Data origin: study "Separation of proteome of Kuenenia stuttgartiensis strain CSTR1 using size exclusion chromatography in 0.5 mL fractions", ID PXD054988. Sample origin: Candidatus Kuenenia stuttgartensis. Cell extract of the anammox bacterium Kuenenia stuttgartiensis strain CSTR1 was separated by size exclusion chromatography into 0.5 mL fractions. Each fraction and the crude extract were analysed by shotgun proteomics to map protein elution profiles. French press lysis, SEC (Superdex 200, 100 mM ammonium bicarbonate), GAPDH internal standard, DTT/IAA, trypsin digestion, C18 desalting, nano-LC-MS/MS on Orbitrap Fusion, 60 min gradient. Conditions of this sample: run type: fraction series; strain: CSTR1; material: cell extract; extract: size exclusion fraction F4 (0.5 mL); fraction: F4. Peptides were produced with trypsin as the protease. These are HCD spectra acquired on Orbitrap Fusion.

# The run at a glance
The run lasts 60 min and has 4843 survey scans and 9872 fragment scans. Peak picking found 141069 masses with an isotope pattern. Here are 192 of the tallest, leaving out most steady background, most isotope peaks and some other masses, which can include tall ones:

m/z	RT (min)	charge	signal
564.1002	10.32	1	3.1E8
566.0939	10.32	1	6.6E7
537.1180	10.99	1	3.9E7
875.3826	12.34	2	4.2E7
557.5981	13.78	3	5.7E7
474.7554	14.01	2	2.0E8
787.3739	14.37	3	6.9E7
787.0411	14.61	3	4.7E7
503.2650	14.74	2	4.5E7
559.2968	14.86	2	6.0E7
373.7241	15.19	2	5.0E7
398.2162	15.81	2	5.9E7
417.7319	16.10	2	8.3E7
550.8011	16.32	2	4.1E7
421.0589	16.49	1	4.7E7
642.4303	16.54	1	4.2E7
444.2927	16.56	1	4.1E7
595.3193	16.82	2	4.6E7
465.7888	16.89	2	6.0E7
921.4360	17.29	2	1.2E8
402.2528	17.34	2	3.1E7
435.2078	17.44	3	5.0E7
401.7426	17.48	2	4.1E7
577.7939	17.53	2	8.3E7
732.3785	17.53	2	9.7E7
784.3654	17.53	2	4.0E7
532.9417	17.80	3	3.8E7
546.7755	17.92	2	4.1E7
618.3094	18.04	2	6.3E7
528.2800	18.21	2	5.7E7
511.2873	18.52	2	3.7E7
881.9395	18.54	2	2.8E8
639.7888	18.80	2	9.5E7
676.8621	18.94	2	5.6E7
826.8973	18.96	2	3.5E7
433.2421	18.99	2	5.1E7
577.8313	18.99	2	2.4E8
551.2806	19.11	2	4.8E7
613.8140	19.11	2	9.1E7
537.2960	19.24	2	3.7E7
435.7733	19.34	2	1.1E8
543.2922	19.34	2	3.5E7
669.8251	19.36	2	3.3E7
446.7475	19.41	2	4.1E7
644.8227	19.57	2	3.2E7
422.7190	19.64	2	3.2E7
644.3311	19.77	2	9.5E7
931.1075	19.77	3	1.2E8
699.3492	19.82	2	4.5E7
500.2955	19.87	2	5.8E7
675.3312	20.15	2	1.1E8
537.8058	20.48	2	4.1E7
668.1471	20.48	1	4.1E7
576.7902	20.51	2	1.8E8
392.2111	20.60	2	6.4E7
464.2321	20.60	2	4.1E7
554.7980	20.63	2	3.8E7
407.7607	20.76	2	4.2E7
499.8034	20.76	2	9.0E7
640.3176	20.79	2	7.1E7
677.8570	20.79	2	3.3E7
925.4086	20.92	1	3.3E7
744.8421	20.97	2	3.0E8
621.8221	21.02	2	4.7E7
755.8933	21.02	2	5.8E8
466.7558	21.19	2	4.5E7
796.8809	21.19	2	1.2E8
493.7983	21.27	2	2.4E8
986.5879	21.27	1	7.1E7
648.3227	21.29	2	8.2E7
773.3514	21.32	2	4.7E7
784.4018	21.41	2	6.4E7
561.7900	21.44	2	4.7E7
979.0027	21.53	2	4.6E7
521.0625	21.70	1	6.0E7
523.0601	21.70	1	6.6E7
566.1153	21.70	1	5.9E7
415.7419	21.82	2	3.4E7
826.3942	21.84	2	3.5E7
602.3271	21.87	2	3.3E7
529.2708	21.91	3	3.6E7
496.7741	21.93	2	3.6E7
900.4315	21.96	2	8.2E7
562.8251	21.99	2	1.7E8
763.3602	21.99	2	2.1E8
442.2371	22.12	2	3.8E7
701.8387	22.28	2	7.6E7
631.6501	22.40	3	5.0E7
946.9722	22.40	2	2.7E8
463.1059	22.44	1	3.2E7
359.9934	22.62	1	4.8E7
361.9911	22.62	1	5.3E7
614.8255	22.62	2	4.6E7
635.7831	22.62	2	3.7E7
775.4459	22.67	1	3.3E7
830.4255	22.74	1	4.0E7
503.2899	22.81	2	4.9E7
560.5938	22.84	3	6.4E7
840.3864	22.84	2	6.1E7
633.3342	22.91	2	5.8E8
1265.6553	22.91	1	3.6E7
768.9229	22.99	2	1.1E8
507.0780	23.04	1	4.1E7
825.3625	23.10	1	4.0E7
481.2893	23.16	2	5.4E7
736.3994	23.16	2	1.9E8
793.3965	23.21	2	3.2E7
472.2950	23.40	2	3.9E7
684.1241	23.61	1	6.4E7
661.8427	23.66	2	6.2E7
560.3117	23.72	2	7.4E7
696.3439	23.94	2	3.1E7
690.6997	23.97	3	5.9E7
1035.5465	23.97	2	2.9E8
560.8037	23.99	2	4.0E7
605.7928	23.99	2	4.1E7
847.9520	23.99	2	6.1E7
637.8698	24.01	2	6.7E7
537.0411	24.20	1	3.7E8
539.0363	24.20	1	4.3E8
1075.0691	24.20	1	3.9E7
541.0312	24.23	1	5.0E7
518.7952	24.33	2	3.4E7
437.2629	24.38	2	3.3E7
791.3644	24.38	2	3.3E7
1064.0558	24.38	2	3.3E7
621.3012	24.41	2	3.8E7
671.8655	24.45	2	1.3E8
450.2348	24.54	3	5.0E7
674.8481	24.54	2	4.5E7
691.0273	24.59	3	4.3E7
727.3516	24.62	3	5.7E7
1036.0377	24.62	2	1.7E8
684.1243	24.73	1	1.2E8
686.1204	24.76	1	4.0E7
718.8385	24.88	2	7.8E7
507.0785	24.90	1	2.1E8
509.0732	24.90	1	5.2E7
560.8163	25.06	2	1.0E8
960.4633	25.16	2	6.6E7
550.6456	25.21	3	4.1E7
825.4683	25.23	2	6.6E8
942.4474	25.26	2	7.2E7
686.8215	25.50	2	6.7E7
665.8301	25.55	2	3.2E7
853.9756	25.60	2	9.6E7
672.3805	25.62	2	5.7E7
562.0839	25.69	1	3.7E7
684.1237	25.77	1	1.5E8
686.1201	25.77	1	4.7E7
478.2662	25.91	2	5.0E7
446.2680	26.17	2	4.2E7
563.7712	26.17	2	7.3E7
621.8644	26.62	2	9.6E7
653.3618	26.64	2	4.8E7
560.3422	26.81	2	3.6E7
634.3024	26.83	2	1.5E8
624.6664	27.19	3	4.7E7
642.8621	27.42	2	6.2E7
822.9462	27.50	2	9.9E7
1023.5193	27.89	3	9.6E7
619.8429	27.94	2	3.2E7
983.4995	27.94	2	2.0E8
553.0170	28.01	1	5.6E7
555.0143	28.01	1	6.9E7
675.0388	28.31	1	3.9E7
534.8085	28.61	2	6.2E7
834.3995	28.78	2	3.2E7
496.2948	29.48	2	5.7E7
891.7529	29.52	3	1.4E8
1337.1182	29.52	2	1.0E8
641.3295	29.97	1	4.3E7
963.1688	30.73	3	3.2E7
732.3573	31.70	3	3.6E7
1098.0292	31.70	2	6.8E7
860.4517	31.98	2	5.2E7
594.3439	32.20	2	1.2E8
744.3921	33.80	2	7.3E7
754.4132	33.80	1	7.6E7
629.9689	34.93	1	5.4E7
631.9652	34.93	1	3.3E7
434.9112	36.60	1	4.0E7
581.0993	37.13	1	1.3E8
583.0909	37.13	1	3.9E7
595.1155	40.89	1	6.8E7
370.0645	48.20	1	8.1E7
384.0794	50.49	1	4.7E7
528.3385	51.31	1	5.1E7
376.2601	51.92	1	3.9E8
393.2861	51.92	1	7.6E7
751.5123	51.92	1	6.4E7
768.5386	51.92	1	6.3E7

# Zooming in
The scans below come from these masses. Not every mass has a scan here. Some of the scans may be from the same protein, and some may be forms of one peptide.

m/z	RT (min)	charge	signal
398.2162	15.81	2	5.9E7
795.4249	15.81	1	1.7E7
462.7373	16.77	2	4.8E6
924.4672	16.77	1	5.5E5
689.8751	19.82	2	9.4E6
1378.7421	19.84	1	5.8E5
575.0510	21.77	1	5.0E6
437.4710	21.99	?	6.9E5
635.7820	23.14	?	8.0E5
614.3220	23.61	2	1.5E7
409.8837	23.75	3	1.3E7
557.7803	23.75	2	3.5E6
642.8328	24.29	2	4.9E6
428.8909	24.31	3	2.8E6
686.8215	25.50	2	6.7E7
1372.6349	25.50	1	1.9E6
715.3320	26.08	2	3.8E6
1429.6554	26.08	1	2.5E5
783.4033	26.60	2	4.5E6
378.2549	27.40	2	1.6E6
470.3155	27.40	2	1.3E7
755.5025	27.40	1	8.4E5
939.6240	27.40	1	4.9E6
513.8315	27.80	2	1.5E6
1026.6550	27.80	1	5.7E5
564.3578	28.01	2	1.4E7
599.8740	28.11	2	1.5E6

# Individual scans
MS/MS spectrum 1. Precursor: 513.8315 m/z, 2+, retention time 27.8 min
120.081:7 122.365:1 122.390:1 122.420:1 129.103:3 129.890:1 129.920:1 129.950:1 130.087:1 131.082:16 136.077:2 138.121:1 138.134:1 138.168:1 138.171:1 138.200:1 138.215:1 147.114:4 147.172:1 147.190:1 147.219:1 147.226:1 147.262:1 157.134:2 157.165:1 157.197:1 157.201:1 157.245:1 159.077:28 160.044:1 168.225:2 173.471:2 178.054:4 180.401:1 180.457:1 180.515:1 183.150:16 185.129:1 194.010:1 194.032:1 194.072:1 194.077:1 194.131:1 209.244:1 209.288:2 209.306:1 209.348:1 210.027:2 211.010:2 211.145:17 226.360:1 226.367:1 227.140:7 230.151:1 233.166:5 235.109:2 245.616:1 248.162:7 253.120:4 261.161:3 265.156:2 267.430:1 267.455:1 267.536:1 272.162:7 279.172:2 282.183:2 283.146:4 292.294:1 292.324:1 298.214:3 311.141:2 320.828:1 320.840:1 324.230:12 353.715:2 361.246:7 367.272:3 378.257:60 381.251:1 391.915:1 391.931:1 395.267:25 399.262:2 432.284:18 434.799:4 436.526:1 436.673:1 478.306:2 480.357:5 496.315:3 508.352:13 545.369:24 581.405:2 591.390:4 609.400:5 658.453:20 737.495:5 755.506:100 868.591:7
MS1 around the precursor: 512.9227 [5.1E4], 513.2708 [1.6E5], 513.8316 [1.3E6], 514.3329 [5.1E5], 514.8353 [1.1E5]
Ion assignments: 129.10 is y1-H2O; 130.09 is y1-NH3; 131.08 is a2; 147.11 is y1; 157.13 is AL-CO internal; 159.08 is b2; 183.15 is LP-CO internal; 185.13 is AL internal; 211.15 is LP internal; 230.15 is y2-H2O; 248.16 is y2; 272.16 is b3; 282.18 is ALP internal; 298.21 is LIA internal; 324.23 is LPL internal; 361.25 is y3; 378.26 is y7++; 395.27 is ALPL internal; 399.26 is IALT internal; 432.28 is y4; 434.80 is y8++; 508.35 is PLIAL internal; 545.37 is y5; 609.40 is PLIALT internal; 658.45 is y6; 737.50 is y7-H2O; 755.51 is y7; 868.59 is y8
Interpretation: SALPLIALTK
Reliability: confident, 99%
Protein: S-layer protein (KsCSTR_09970, A0A6G7GLF5, Kuenenia stuttgartiensis)

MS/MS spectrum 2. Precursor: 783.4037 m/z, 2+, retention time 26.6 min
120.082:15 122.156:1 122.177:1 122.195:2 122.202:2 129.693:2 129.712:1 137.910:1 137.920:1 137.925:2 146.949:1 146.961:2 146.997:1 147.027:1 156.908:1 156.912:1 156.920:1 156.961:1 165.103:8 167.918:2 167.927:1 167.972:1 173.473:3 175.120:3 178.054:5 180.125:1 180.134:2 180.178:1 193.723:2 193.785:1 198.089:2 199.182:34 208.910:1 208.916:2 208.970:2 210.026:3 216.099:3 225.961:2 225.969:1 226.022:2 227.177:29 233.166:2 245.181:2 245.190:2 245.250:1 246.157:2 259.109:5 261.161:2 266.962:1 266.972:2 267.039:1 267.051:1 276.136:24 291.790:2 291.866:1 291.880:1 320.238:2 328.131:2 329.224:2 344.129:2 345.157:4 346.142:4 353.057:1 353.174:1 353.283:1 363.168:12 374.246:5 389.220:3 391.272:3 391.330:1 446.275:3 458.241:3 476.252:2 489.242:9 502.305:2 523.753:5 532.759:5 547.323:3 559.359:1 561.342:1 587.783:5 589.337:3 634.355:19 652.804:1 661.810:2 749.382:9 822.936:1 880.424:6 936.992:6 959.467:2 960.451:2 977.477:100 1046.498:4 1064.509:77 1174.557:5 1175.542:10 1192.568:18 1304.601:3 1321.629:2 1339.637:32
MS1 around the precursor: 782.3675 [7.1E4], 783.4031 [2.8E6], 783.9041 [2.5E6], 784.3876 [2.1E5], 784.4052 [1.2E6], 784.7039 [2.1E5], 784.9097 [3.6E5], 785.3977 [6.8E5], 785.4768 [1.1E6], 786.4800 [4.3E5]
Ion assignments: 120.08 is immonium F; 175.12 is y1; 198.09 is QS-H2O internal; 199.18 is a2; 216.10 is QS internal; 227.18 is b2; 233.17 is IF-CO internal; 246.16 is y2; 261.16 is IF internal; 276.14 is FQ internal; 344.13 is PMD internal; 345.16 is FQS-H2O internal; 363.17 is FQS internal; 374.25 is b3; 389.22 is IFQ internal; 446.28 is y4; 476.25 is IFQS internal; 489.24 is y9++; 502.31 is b4; 523.75 is y10-H2O++; 532.76 is y10++; 547.32 is y5; 561.34 is a5; 587.78 is y11-H2O++; 589.34 is b5; 634.36 is y6; 661.81 is y12-NH3++; 749.38 is y7; 880.42 is y8; 959.47 is y9-H2O; 960.45 is y9-NH3; 977.48 is y9; 1046.50 is y10-H2O; 1064.51 is y10; 1174.56 is y11-H2O; 1175.54 is y11-NH3; 1192.57 is y11; 1321.63 is y12-H2O; 1339.64 is y12
Interpretation: IIFQSPMDSTSLAR
Reliability: confident, 99%
Protein: S-layer protein (KsCSTR_09970, A0A6G7GLF5, Kuenenia stuttgartiensis)

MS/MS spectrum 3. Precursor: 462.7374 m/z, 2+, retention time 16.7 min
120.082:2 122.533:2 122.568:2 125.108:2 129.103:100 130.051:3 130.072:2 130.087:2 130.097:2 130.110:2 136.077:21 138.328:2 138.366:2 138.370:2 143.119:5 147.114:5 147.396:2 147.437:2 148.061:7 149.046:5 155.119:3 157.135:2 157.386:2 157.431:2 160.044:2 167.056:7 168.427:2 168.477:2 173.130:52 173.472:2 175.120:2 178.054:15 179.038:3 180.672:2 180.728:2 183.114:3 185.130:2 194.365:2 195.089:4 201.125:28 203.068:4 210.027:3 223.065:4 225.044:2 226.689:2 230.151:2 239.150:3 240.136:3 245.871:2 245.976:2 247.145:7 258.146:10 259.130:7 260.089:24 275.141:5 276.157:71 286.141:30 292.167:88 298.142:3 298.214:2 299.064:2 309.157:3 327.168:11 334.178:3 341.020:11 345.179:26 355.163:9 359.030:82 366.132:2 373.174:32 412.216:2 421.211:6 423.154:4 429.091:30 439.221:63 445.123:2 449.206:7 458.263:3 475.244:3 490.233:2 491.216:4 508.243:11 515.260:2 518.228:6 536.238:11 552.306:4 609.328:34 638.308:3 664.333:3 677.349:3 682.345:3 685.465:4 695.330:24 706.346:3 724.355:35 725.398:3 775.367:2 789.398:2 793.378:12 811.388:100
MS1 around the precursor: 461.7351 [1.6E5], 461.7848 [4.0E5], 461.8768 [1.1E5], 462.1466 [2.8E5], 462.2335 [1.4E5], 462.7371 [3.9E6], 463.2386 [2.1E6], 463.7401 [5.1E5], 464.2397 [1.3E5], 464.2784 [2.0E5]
Ion assignments: 130.05 is y1-H2O; 136.08 is immonium Y; 148.06 is y1; 173.13 is a2; 183.11 is b2-H2O; 201.13 is b2; 203.07 is SD internal; 258.15 is y2-H2O; 259.13 is y2-NH3; 260.09 is SDG internal; 276.16 is y2; 286.14 is DGI internal; 292.17 is YK internal; 298.14 is b3-H2O; 334.18 is GIY internal; 345.18 is a4; 355.16 is b4-H2O; 373.17 is b4; 421.21 is y3-H2O; 439.22 is y3; 449.21 is DGIY internal; 552.31 is y4; 609.33 is y5; 706.35 is y6-H2O; 724.36 is y6; 793.38 is y7-H2O; 811.39 is y7
Interpretation: ISDGIYKE
Reliability: confident, 99%
Protein: S-layer protein (KsCSTR_09970, A0A6G7GLF5, Kuenenia stuttgartiensis)

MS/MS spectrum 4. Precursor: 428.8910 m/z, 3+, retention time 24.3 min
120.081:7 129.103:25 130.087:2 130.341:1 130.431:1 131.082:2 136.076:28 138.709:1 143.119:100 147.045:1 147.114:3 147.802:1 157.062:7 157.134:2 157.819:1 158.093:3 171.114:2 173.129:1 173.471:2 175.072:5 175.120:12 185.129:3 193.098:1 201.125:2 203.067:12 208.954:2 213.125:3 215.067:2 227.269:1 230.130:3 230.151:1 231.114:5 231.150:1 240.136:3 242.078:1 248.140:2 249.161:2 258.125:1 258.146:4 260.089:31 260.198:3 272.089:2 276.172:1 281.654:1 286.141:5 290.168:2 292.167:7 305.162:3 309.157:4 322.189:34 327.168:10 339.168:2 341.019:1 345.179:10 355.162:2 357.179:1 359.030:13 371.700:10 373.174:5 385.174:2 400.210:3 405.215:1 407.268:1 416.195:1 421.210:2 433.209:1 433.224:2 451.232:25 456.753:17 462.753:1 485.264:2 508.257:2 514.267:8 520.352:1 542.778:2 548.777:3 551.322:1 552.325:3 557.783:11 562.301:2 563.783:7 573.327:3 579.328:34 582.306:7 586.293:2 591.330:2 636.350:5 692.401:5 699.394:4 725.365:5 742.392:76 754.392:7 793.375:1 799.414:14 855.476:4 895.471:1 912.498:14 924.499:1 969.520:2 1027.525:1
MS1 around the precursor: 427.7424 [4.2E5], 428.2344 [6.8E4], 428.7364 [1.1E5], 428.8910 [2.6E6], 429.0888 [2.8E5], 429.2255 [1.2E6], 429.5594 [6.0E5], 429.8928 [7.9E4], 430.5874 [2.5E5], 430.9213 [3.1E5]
Ion assignments: 120.08 is immonium F; 136.08 is immonium Y; 143.12 is a1; 158.09 is y1-NH3; 171.11 is b1; 175.07 is SD-CO internal; 175.12 is y1; 203.07 is SD internal; 230.15 is a2; 240.14 is b2-H2O; 242.08 is SDG-H2O internal; 258.15 is b2; 260.09 is SDG internal; 281.65 is y4-NH3++; 286.14 is DGI internal; 290.17 is y4++; 292.17 is YK internal; 305.16 is y2-NH3; 322.19 is y2; 345.18 is a3; 355.16 is b3-H2O; 371.70 is y5++; 373.17 is b3; 405.22 is KEF internal; 421.21 is YKE internal; 433.22 is y3-H2O; 451.23 is y3; 456.75 is y7++; 514.27 is y8++; 548.78 is y9-H2O++; 557.78 is y9++; 562.30 is y4-NH3; 579.33 is y4; 725.37 is y5-NH3; 742.39 is y5; 855.48 is y6; 895.47 is y7-NH3; 912.50 is y7; 1027.53 is y8
Interpretation: (+57.02)-ISDGIYKEFR
Reliability: probable, 85%
Protein: S-layer protein (KsCSTR_09970, A0A6G7GLF5, Kuenenia stuttgartiensis)

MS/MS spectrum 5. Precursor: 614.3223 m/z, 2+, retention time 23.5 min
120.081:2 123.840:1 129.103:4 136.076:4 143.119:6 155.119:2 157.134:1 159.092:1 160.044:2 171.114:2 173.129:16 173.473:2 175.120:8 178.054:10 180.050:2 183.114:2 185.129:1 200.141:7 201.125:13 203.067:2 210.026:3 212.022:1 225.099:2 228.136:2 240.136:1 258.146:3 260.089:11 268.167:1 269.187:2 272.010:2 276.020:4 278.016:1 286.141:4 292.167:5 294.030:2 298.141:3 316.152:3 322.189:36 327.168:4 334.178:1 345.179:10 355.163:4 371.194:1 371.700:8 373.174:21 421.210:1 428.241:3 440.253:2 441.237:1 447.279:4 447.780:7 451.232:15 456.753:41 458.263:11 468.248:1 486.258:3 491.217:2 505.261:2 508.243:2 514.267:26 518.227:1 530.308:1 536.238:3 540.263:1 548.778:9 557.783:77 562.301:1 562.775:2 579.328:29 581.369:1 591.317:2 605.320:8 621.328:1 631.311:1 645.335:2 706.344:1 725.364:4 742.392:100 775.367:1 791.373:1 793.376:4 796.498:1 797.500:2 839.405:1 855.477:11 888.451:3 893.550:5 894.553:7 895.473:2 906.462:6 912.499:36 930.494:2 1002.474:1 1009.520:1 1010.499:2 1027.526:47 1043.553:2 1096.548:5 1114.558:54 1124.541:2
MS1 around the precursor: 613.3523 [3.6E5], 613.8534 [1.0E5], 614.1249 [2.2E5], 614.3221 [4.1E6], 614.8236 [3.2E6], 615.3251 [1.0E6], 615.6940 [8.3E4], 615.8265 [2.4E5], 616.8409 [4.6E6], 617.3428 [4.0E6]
Compared with scan 4, the neutral mass is about 57.02 Da lighter. The peaks in common include that scan's y5, y5++, y6, y7, y7++, y8, y8++ and y9++. Moved by the same mass: scan 4's b2 to 201.13, b3 to 316.15.
Ion assignments: 120.08 is immonium F; 136.08 is immonium Y; 143.12 is GI-CO internal; 171.11 is GI internal; 173.13 is a2; 175.12 is y1; 183.11 is b2-H2O; 201.13 is b2; 203.07 is SD internal; 240.14 is KE-H2O internal; 258.15 is KE internal; 260.09 is SDG internal; 286.14 is DGI internal; 292.17 is YK internal; 298.14 is b3-H2O; 316.15 is b3; 322.19 is y2; 334.18 is GIY internal; 345.18 is a4; 355.16 is b4-H2O; 371.70 is y5++; 373.17 is b4; 421.21 is YKE internal; 428.24 is y6++; 451.23 is y3; 456.75 is y7++; 458.26 is a5; 468.25 is b5-H2O; 486.26 is b5; 505.26 is y8-H2O++; 514.27 is y8++; 548.78 is y9-H2O++; 557.78 is y9++; 562.30 is y4-NH3; 579.33 is y4; 605.32 is precursor-H2O++; 631.31 is b6-H2O; 725.36 is y5-NH3; 742.39 is y5; 855.48 is y6; 888.45 is b8-H2O; 895.47 is y7-NH3; 906.46 is b8; 912.50 is y7; 1009.52 is y8-H2O; 1010.50 is y8-NH3; 1027.53 is y8; 1096.55 is y9-H2O; 1114.56 is y9
Interpretation: ISDGIYKEFR
Reliability: confident, 99%
Protein: S-layer protein (KsCSTR_09970, A0A6G7GLF5, Kuenenia stuttgartiensis)

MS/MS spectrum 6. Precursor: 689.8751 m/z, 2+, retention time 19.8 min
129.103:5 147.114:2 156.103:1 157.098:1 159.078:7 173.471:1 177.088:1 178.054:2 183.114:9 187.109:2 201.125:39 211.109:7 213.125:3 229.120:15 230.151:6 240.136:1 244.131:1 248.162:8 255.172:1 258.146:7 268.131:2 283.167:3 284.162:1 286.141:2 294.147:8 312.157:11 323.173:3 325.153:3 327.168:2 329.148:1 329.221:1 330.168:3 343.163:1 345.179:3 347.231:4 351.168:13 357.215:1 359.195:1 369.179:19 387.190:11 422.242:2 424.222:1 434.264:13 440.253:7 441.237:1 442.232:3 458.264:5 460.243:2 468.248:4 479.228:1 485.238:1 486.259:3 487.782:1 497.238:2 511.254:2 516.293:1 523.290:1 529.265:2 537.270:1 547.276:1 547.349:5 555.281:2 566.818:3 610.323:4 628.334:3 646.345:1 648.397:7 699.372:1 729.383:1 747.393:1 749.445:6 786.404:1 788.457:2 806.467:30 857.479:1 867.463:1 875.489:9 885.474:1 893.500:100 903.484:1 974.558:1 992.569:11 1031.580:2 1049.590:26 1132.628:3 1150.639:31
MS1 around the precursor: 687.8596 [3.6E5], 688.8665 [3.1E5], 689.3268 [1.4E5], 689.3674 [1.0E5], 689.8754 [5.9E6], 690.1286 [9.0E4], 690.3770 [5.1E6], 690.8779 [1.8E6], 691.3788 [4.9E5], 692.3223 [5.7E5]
Ion assignments: 129.10 is y1-H2O; 147.11 is y1; 157.10 is GV internal; 159.08 is TG internal; 187.11 is VS internal; 201.13 is a2; 211.11 is b2-H2O; 229.12 is b2; 230.15 is y2-H2O; 240.14 is VTG-H2O internal; 244.13 is GVS internal; 248.16 is y2; 258.15 is VTG internal; 312.16 is b3-H2O; 329.22 is y3-H2O; 330.17 is b3; 345.18 is TGVS internal; 347.23 is y3; 357.22 is VTGV internal; 359.20 is a4; 369.18 is b4-H2O; 387.19 is b4; 434.26 is y4; 458.26 is a5; 468.25 is b5-H2O; 486.26 is b5; 487.78 is y10-H2O++; 516.29 is y11-H2O++; 547.35 is y5; 555.28 is b6-H2O; 566.82 is y12-H2O++; 648.40 is y6; 749.45 is y7; 788.46 is y8-H2O; 806.47 is y8; 875.49 is y9-H2O; 893.50 is y9; 974.56 is y10-H2O; 992.57 is y10; 1031.58 is y11-H2O; 1049.59 is y11; 1132.63 is y12-H2O; 1150.64 is y12
Interpretation: EVTGVSGTTLSVTK
Reliability: confident, 99%
Protein: S-layer protein (KsCSTR_09970, A0A6G7GLF5, Kuenenia stuttgartiensis)

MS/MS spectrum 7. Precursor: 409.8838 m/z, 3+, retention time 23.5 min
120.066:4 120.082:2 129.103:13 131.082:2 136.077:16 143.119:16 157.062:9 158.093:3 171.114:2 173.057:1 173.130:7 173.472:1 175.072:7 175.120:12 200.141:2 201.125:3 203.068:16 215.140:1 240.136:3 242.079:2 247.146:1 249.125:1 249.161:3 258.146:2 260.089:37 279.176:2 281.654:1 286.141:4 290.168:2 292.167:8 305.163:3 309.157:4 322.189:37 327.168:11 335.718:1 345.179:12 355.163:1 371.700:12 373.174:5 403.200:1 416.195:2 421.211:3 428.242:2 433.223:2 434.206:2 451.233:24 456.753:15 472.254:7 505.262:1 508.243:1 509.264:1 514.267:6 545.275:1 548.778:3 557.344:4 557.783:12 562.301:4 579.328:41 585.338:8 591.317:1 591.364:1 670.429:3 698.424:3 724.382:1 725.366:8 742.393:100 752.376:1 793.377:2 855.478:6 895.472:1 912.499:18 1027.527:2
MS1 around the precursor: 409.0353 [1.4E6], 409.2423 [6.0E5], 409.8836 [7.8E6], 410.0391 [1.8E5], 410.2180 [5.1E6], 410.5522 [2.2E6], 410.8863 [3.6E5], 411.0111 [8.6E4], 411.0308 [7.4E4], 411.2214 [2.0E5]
Same neutral mass as scan 5, in a different charge state and at about the same time. Recurring here: scan 5's y5++, y6, y6++, y7, y7++, y8, y8++ and y9++.
Ion assignments: 120.08 is immonium F; 136.08 is immonium Y; 143.12 is GI-CO internal; 158.09 is y1-NH3; 171.11 is GI internal; 173.06 is DG internal; 173.13 is a2; 175.07 is SD-CO internal; 175.12 is y1; 201.13 is b2; 203.07 is SD internal; 240.14 is KE-H2O internal; 242.08 is SDG-H2O internal; 258.15 is KE internal; 260.09 is SDG internal; 281.65 is y4-NH3++; 286.14 is DGI internal; 290.17 is y4++; 292.17 is YK internal; 305.16 is y2-NH3; 322.19 is y2; 345.18 is a4; 355.16 is b4-H2O; 371.70 is y5++; 373.17 is b4; 403.20 is YKE-H2O internal; 421.21 is YKE internal; 428.24 is y6++; 433.22 is y3-H2O; 434.21 is y3-NH3; 451.23 is y3; 456.75 is y7++; 505.26 is y8-H2O++; 514.27 is y8++; 548.78 is y9-H2O++; 557.78 is y9++; 562.30 is y4-NH3; 579.33 is y4; 724.38 is y5-H2O; 725.37 is y5-NH3; 742.39 is y5; 855.48 is y6; 895.47 is y7-NH3; 912.50 is y7; 1027.53 is y8
Interpretation: ISDGIYKEFR
Reliability: confident, 99%
Protein: S-layer protein (KsCSTR_09970, A0A6G7GLF5, Kuenenia stuttgartiensis)

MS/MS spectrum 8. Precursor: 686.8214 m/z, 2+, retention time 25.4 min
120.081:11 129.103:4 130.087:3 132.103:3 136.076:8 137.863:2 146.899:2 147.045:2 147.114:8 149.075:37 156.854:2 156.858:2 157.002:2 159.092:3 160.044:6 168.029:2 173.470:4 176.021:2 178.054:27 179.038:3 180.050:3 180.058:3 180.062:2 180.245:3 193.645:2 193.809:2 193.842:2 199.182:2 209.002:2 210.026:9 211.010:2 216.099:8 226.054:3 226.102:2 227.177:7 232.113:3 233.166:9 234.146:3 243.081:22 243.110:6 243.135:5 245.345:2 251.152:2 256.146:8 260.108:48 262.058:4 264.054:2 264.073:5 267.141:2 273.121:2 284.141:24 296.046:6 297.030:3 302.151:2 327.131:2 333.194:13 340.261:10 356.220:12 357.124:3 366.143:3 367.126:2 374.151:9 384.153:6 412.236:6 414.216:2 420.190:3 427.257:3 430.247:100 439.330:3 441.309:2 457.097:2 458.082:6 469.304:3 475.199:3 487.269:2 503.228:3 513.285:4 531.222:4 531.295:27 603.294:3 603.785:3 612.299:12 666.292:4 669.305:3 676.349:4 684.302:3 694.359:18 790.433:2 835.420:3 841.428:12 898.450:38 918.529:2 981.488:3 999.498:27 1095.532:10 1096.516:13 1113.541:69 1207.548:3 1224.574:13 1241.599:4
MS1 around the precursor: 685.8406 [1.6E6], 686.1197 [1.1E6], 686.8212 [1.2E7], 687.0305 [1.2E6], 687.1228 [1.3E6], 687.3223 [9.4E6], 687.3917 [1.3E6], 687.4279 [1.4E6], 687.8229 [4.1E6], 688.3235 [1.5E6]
Ion assignments: 120.08 is immonium F; 129.10 is y1-H2O; 130.09 is y1-NH3; 136.08 is immonium Y; 147.11 is y1; 159.09 is immonium W; 216.10 is NT internal; 232.11 is a2; 243.08 is b2-NH3; 243.11 is QN internal; 256.15 is PW-CO internal; 260.11 is b2; 273.12 is NTG internal; 284.14 is PW internal; 333.19 is y2; 357.12 is b3-NH3; 374.15 is b3; 412.24 is y3-H2O; 420.19 is NTGF internal; 430.25 is y3; 475.20 is b4; 513.29 is y4-H2O; 531.30 is y4; 612.30 is y10-H2O++; 676.35 is y5-H2O; 694.36 is y5; 841.43 is y6; 898.45 is y7; 981.49 is y8-H2O; 999.50 is y8; 1095.53 is y9-H2O; 1096.52 is y9-NH3; 1113.54 is y9; 1224.57 is y10-NH3; 1241.60 is y10
Interpretation: MQNTGFYTPWK
Reliability: confident, 99%
Protein: S-layer protein (KsCSTR_09970, A0A6G7GLF5, Kuenenia stuttgartiensis)

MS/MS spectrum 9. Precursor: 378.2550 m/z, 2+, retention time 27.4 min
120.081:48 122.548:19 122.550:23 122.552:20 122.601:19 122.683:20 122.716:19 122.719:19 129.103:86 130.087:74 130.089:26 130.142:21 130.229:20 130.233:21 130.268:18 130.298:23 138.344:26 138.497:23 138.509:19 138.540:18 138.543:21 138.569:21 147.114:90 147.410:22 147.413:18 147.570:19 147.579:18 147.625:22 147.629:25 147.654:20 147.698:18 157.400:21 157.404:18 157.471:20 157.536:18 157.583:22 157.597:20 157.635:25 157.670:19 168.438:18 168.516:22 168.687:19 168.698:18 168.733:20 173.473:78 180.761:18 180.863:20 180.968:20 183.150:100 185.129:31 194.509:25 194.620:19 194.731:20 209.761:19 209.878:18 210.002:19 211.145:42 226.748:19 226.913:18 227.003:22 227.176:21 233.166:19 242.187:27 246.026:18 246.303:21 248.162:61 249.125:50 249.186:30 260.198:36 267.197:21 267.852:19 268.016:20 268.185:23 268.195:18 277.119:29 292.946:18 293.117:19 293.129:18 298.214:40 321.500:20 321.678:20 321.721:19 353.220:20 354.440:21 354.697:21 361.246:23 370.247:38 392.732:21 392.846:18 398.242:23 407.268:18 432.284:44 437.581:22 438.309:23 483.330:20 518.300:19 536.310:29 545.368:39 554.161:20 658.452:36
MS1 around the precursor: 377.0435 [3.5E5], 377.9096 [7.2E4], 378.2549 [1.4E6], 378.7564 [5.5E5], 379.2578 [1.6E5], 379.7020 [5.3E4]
Relative to scan 1, this peptide measures about 271.15 Da lighter. Recurring here: that scan's y1, y2, y3, y4, y5 and y6.
Ion assignments: 129.10 is y1-H2O; 130.09 is y1-NH3; 147.11 is y1; 183.15 is a2; 211.15 is b2; 248.16 is y2; 361.25 is y3; 432.28 is y4; 545.37 is y5; 658.45 is y6
Interpretation: PLIALTK
Reliability: confident, 99%
Protein: S-layer protein (KsCSTR_09970, A0A6G7GLF5, Kuenenia stuttgartiensis)

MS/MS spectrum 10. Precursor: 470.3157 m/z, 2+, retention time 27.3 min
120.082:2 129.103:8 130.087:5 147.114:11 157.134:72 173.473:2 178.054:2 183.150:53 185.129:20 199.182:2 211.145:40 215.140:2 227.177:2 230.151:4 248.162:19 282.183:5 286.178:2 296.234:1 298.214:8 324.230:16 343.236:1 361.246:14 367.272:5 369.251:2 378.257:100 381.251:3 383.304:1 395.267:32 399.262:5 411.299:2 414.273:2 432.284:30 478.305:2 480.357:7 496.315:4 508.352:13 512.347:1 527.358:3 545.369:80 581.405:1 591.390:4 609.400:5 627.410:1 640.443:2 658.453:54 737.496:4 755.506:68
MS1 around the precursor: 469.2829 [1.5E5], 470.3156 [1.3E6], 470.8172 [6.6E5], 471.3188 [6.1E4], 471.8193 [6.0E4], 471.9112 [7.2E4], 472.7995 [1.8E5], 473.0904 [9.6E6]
Against scan 1, the neutral mass is about 87.03 Da lighter. Recurring here: that scan's y1, y2, y3, y4, y5, y6, y7 and y7++. Shifted by that mass: that scan's b3 to 185.13 (b2 here).
Ion assignments: 129.10 is y1-H2O; 130.09 is y1-NH3; 147.11 is y1; 157.13 is a2; 183.15 is LP-CO internal; 185.13 is b2; 199.18 is LI-CO internal; 211.15 is LP internal; 215.14 is LT internal; 227.18 is LI internal; 230.15 is y2-H2O; 248.16 is y2; 282.18 is b3; 286.18 is ALT internal; 298.21 is LIA internal; 324.23 is LPL internal; 343.24 is y3-H2O; 361.25 is y3; 367.27 is a4; 369.25 is y7-H2O++; 378.26 is y7++; 395.27 is b4; 399.26 is IALT internal; 411.30 is LIAL internal; 414.27 is y4-H2O; 432.28 is y4; 480.36 is a5; 508.35 is b5; 527.36 is y5-H2O; 545.37 is y5; 609.40 is PLIALT internal; 640.44 is y6-H2O; 658.45 is y6; 737.50 is y7-H2O; 755.51 is y7
Interpretation: ALPLIALTK
Reliability: confident, 99%
Protein: S-layer protein (KsCSTR_09970, A0A6G7GLF5, Kuenenia stuttgartiensis)

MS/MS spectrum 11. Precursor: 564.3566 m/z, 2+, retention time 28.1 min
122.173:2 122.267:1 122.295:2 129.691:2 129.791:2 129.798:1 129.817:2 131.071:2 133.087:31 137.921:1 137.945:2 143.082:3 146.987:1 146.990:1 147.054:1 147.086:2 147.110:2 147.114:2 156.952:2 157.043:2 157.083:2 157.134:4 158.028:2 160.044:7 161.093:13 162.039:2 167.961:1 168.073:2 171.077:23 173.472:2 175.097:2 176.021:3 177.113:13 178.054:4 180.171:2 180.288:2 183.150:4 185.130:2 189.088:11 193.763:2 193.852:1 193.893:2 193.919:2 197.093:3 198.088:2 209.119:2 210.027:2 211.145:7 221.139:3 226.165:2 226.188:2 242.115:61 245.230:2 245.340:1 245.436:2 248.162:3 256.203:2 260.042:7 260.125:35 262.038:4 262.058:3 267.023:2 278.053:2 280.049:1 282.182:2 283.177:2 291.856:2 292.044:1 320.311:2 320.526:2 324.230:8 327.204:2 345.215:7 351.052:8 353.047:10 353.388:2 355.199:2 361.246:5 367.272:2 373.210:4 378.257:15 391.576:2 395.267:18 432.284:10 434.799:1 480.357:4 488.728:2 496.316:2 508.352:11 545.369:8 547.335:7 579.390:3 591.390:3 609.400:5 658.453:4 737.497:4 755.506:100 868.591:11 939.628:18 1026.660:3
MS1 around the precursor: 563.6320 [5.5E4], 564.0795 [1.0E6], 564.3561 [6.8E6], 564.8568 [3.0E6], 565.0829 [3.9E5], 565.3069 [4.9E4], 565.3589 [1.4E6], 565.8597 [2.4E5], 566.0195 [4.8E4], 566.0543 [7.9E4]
Relative to scan 1, this peptide measures about 101.05 Da heavier. Recurring here: scan 1's y3, y4, y5, y6, y7, y7++, y8 and y8++. Shifted by that mass: scan 1's b2 to 260.13 (b3 here), b3 to 373.21 (b4 here).
Ion assignments: 147.11 is y1; 157.13 is AL-CO internal; 161.09 is a2; 171.08 is b2-H2O; 183.15 is LP-CO internal; 185.13 is AL internal; 189.09 is b2; 211.15 is LP internal; 242.12 is b3-H2O; 248.16 is y2; 260.13 is b3; 282.18 is ALP internal; 324.23 is LPL internal; 345.22 is a4; 355.20 is b4-H2O; 361.25 is y3; 373.21 is b4; 378.26 is y7++; 395.27 is ALPL internal; 432.28 is y4; 434.80 is y8++; 508.35 is PLIAL internal; 545.37 is y5; 609.40 is PLIALT internal; 658.45 is y6; 737.50 is y7-H2O; 755.51 is y7; 868.59 is y8; 939.63 is y9; 1026.66 is y10
Interpretation: TSALPLIALTK
Reliability: confident, 99%
Protein: S-layer protein (KsCSTR_09970, A0A6G7GLF5, Kuenenia stuttgartiensis)

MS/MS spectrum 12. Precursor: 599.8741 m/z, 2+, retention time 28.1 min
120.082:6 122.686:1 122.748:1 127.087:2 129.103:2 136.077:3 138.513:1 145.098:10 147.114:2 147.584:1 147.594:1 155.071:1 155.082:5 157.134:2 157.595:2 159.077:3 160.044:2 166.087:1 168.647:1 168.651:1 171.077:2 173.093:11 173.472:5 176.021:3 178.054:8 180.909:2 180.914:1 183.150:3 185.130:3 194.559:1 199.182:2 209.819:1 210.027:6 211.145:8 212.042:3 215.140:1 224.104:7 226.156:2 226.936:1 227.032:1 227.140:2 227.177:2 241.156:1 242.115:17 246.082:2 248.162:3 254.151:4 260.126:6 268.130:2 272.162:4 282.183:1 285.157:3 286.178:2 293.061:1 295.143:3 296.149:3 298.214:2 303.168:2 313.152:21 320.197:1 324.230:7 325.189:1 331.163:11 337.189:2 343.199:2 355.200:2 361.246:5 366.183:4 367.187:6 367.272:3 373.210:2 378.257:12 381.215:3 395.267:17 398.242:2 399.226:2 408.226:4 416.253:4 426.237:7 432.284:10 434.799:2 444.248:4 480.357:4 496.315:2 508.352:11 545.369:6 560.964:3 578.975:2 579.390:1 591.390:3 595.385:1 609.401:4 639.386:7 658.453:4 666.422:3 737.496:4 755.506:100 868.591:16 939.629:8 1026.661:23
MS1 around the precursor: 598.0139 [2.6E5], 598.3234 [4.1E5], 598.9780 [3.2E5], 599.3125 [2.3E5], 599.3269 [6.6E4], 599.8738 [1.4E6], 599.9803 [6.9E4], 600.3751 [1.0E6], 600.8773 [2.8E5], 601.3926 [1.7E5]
Relative to scan 11, this peptide measures about 71.04 Da heavier. Shared peaks include scan 11's y5, y6, y7, y7++, y8, y8++, y9 and y10. Shifted by that mass: that scan's b2 to 260.13 (b3 here), b3 to 331.16 (b4 here), b4 to 444.25 (b5 here).
Ion assignments: 129.10 is y1-H2O; 145.10 is a2; 147.11 is y1; 155.08 is b2-H2O; 157.13 is AL-CO internal; 159.08 is SA internal; 173.09 is b2; 183.15 is LP-CO internal; 185.13 is AL internal; 199.18 is LI-CO internal; 211.15 is LP internal; 215.14 is LT internal; 227.18 is LI internal; 242.12 is b3-H2O; 248.16 is y2; 254.15 is SAL-H2O internal; 260.13 is b3; 272.16 is SAL internal; 282.18 is ALP internal; 286.18 is ALT internal; 298.21 is LIA internal; 303.17 is a4; 313.15 is b4-H2O; 324.23 is LPL internal; 331.16 is b4; 361.25 is y3; 373.21 is TSAL internal; 378.26 is y7++; 395.27 is ALPL internal; 416.25 is a5; 426.24 is b5-H2O; 432.28 is y4; 434.80 is y8++; 444.25 is b5; 508.35 is PLIAL internal; 545.37 is y5; 609.40 is PLIALT internal; 658.45 is y6; 737.50 is y7-H2O; 755.51 is y7; 868.59 is y8; 939.63 is y9; 1026.66 is y10
Interpretation: ATSALPLIALTK
Reliability: confident, 99%
Protein: S-layer protein (KsCSTR_09970, A0A6G7GLF5, Kuenenia stuttgartiensis)

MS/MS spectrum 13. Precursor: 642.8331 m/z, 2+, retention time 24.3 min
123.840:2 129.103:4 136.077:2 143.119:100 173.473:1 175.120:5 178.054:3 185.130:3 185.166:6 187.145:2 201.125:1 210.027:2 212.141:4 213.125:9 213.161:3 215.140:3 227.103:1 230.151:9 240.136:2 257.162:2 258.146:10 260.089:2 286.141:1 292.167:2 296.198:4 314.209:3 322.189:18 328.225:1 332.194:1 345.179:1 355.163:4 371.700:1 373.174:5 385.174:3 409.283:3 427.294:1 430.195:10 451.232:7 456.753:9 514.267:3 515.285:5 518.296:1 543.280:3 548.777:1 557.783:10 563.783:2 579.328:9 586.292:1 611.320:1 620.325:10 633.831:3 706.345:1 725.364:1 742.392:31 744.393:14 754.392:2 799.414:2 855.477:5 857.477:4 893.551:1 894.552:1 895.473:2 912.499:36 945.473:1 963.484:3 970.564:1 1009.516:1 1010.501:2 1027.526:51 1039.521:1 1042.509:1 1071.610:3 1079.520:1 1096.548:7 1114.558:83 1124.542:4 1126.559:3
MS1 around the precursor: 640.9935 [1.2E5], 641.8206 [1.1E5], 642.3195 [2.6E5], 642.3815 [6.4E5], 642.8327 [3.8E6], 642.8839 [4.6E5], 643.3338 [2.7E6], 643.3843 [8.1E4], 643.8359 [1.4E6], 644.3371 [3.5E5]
Same neutral mass as scan 4, at another charge and at about the same time. The peaks in common include scan 4's y5, y5++, y6, y7, y7++, y8, y8++ and y9++.
Ion assignments: 136.08 is immonium Y; 143.12 is a1; 175.12 is y1; 230.15 is a2; 240.14 is b2-H2O; 258.15 is b2; 260.09 is SDG internal; 286.14 is DGI internal; 292.17 is YK internal; 322.19 is y2; 345.18 is a3; 355.16 is b3-H2O; 371.70 is y5++; 373.17 is b3; 430.20 is b4; 451.23 is y3; 456.75 is y7++; 514.27 is y8++; 515.29 is a5; 543.28 is b5; 548.78 is y9-H2O++; 557.78 is y9++; 579.33 is y4; 633.83 is precursor-H2O++; 706.35 is b6; 725.36 is y5-NH3; 742.39 is y5; 855.48 is y6; 895.47 is y7-NH3; 912.50 is y7; 945.47 is b8-H2O; 963.48 is b8; 1009.52 is y8-H2O; 1010.50 is y8-NH3; 1027.53 is y8; 1096.55 is y9-H2O; 1114.56 is y9
Interpretation: (+57.02)-ISDGIYKEFR
Reliability: likely, 75%
Protein: S-layer protein (KsCSTR_09970, A0A6G7GLF5, Kuenenia stuttgartiensis), if the peptide is right

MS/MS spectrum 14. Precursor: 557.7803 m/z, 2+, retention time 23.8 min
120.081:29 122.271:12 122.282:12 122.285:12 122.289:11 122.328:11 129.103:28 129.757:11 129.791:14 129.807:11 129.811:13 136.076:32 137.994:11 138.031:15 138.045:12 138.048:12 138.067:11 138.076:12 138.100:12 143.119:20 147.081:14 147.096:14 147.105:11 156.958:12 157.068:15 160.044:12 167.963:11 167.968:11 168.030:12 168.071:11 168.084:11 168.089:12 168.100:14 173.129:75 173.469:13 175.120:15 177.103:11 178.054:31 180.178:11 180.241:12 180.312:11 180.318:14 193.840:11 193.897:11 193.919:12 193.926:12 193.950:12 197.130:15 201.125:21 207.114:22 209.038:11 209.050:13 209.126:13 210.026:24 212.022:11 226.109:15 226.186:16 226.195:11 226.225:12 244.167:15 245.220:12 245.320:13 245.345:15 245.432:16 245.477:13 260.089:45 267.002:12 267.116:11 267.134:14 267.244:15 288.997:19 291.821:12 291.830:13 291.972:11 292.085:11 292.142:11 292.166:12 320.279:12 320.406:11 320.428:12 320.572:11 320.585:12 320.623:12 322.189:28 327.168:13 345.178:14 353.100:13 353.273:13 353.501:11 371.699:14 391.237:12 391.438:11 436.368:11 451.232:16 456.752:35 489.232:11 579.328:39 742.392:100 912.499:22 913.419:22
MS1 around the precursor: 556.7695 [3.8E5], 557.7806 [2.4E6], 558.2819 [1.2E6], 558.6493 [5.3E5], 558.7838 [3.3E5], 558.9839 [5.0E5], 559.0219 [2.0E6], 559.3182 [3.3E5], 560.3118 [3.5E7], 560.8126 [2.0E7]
Compared with scan 7, the neutral mass is about 113.08 Da lighter. The two peak together, so the shorter may have broken off the longer in the ion source. Shared peaks include that scan's y1, y2, y3, y4, y5, y5++, y7 and y7++. Moved by the same mass: that scan's b4 to 260.09 (b3 here).
Ion assignments: 120.08 is immonium F; 136.08 is immonium Y; 175.12 is y1; 260.09 is b3; 322.19 is y2; 371.70 is y5++; 451.23 is y3; 456.75 is y7++; 579.33 is y4; 742.39 is y5; 912.50 is y7
Interpretation: SDGIYKEFR
Reliability: confident, 99%
Protein: S-layer protein (KsCSTR_09970, A0A6G7GLF5, Kuenenia stuttgartiensis)

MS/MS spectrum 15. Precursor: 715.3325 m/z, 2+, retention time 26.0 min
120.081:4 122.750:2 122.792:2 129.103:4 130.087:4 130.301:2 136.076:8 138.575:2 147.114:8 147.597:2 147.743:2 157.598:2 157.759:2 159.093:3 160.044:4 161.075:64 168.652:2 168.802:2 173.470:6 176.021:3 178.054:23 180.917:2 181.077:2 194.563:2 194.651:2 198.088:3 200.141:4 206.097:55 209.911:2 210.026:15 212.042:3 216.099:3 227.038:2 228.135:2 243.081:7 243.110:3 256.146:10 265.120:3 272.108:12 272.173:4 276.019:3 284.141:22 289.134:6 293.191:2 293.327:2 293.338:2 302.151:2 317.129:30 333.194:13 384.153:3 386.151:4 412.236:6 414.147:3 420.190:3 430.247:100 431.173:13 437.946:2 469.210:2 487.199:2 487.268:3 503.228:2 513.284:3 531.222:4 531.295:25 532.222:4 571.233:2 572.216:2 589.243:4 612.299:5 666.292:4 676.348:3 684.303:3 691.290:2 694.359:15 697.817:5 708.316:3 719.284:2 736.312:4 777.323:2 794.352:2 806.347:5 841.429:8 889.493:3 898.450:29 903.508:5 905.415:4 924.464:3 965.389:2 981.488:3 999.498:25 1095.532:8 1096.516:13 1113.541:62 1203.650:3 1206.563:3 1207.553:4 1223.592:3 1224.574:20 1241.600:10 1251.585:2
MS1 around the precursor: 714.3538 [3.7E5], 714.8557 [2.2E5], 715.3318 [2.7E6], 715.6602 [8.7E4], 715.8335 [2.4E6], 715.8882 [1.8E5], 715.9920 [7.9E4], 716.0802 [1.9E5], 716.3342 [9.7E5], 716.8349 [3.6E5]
Compared with scan 8, the neutral mass is about 57.02 Da heavier. The peaks in common include that scan's y3, y4, y5, y6, y7, y8, y9 and y10. Moved by the same mass: that scan's b2 to 317.13, b3 to 431.17, b4 to 532.22.
Ion assignments: 120.08 is immonium F; 129.10 is y1-H2O; 130.09 is y1-NH3; 136.08 is immonium Y; 147.11 is y1; 159.09 is immonium W; 161.08 is a1; 198.09 is NT-H2O internal; 216.10 is NT internal; 243.11 is QN internal; 256.15 is PW-CO internal; 265.12 is YT internal; 284.14 is PW internal; 289.13 is a2; 317.13 is b2; 333.19 is y2; 412.24 is y3-H2O; 414.15 is b3-NH3; 420.19 is NTGF internal; 430.25 is y3; 431.17 is b3; 469.21 is TGFY internal; 513.28 is y4-H2O; 531.30 is y4; 532.22 is b4; 571.23 is b5-H2O; 572.22 is b5-NH3; 589.24 is b5; 612.30 is y10-H2O++; 676.35 is y5-H2O; 694.36 is y5; 708.32 is a6; 719.28 is b6-NH3; 736.31 is b6; 841.43 is y6; 898.45 is y7; 981.49 is y8-H2O; 999.50 is y8; 1095.53 is y9-H2O; 1096.52 is y9-NH3; 1113.54 is y9; 1223.59 is y10-H2O; 1224.57 is y10-NH3; 1241.60 is y10
Interpretation: (+57.02)-MQNTGFYTPWK
Reliability: probable, 85%
Protein: S-layer protein (KsCSTR_09970, A0A6G7GLF5, Kuenenia stuttgartiensis)

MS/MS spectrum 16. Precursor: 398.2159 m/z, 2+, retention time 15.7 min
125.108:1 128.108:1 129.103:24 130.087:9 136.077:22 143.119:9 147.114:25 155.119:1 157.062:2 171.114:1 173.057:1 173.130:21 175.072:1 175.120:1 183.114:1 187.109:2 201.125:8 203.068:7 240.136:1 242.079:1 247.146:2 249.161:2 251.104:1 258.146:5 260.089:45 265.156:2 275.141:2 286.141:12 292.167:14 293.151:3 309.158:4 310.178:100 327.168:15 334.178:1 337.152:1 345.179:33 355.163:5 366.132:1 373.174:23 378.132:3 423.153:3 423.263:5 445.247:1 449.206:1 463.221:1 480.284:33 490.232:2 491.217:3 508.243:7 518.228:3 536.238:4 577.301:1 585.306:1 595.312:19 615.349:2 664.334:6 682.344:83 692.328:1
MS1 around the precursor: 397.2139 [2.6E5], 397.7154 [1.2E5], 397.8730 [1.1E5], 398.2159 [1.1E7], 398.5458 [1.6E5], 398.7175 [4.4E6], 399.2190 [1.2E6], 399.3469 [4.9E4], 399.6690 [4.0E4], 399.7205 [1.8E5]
Relative to scan 3, the neutral mass is about 129.04 Da lighter. Recurring here: that scan's b2 and b4. Moved by the same mass: scan 3's y2 to 147.11 (y1 here), y3 to 310.18 (y2 here), y4 to 423.26 (y3 here), y5 to 480.28 (y4 here), y6 to 595.31 (y5 here).
Ion assignments: 129.10 is y1-H2O; 130.09 is y1-NH3; 136.08 is immonium Y; 143.12 is GI-CO internal; 147.11 is y1; 171.11 is GI internal; 173.06 is DG internal; 173.13 is a2; 175.07 is SD-CO internal; 183.11 is b2-H2O; 201.13 is b2; 203.07 is SD internal; 242.08 is SDG-H2O internal; 260.09 is SDG internal; 286.14 is DGI internal; 292.17 is y2-H2O; 293.15 is y2-NH3; 310.18 is y2; 334.18 is GIY internal; 345.18 is a4; 355.16 is b4-H2O; 373.17 is b4; 423.26 is y3; 449.21 is DGIY internal; 480.28 is y4; 577.30 is y5-H2O; 595.31 is y5; 664.33 is y6-H2O; 682.34 is y6
Interpretation: ISDGIYK
Reliability: confident, 99%
Protein: S-layer protein (KsCSTR_09970, A0A6G7GLF5, Kuenenia stuttgartiensis)

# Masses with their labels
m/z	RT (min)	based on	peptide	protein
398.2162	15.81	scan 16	ISDGIYK	S-layer protein (A0A6G7GLF5)
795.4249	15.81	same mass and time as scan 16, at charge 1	ISDGIYK	S-layer protein (A0A6G7GLF5)
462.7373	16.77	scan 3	ISDGIYKE	S-layer protein (A0A6G7GLF5)
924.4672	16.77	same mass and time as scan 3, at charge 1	ISDGIYKE	S-layer protein (A0A6G7GLF5)
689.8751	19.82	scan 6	EVTGVSGTTLSVTK	S-layer protein (A0A6G7GLF5)
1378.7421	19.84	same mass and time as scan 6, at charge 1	EVTGVSGTTLSVTK	S-layer protein (A0A6G7GLF5)
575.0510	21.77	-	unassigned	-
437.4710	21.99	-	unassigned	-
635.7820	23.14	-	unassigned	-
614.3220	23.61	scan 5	ISDGIYKEFR	S-layer protein (A0A6G7GLF5)
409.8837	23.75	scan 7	ISDGIYKEFR	S-layer protein (A0A6G7GLF5)
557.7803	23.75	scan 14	SDGIYKEFR	S-layer protein (A0A6G7GLF5)
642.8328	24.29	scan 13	(+57.02)-ISDGIYKEFR (uncertain)	S-layer protein (A0A6G7GLF5), if the peptide is right
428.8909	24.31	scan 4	(+57.02)-ISDGIYKEFR	S-layer protein (A0A6G7GLF5)
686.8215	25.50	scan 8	MQNTGFYTPWK	S-layer protein (A0A6G7GLF5)
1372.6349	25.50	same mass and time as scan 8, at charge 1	MQNTGFYTPWK	S-layer protein (A0A6G7GLF5)
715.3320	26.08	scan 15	(+57.02)-MQNTGFYTPWK	S-layer protein (A0A6G7GLF5)
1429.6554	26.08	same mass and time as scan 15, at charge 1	(+57.02)-MQNTGFYTPWK	S-layer protein (A0A6G7GLF5)
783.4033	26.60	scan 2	IIFQSPMDSTSLAR	S-layer protein (A0A6G7GLF5)
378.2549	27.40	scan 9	PLIALTK	S-layer protein (A0A6G7GLF5)
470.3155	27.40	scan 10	ALPLIALTK	S-layer protein (A0A6G7GLF5)
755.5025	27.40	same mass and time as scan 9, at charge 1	PLIALTK	S-layer protein (A0A6G7GLF5)
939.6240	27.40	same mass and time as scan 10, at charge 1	ALPLIALTK	S-layer protein (A0A6G7GLF5)
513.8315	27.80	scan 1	SALPLIALTK	S-layer protein (A0A6G7GLF5)
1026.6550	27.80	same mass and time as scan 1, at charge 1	SALPLIALTK	S-layer protein (A0A6G7GLF5)
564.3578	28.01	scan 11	TSALPLIALTK	S-layer protein (A0A6G7GLF5)
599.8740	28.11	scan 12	ATSALPLIALTK	S-layer protein (A0A6G7GLF5)

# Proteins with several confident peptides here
- Scans 1, 2, 3, 4, 5, 6, 7, 8, 9, 10, 11, 12, 14, 15 and 16: 12 peptides of S-layer protein (KsCSTR_09970, A0A6G7GLF5, Kuenenia stuttgartiensis). These scans cover residues 629-640, 728-741 and 751-785 of its 1563 residues. Scan 13 may belong here too.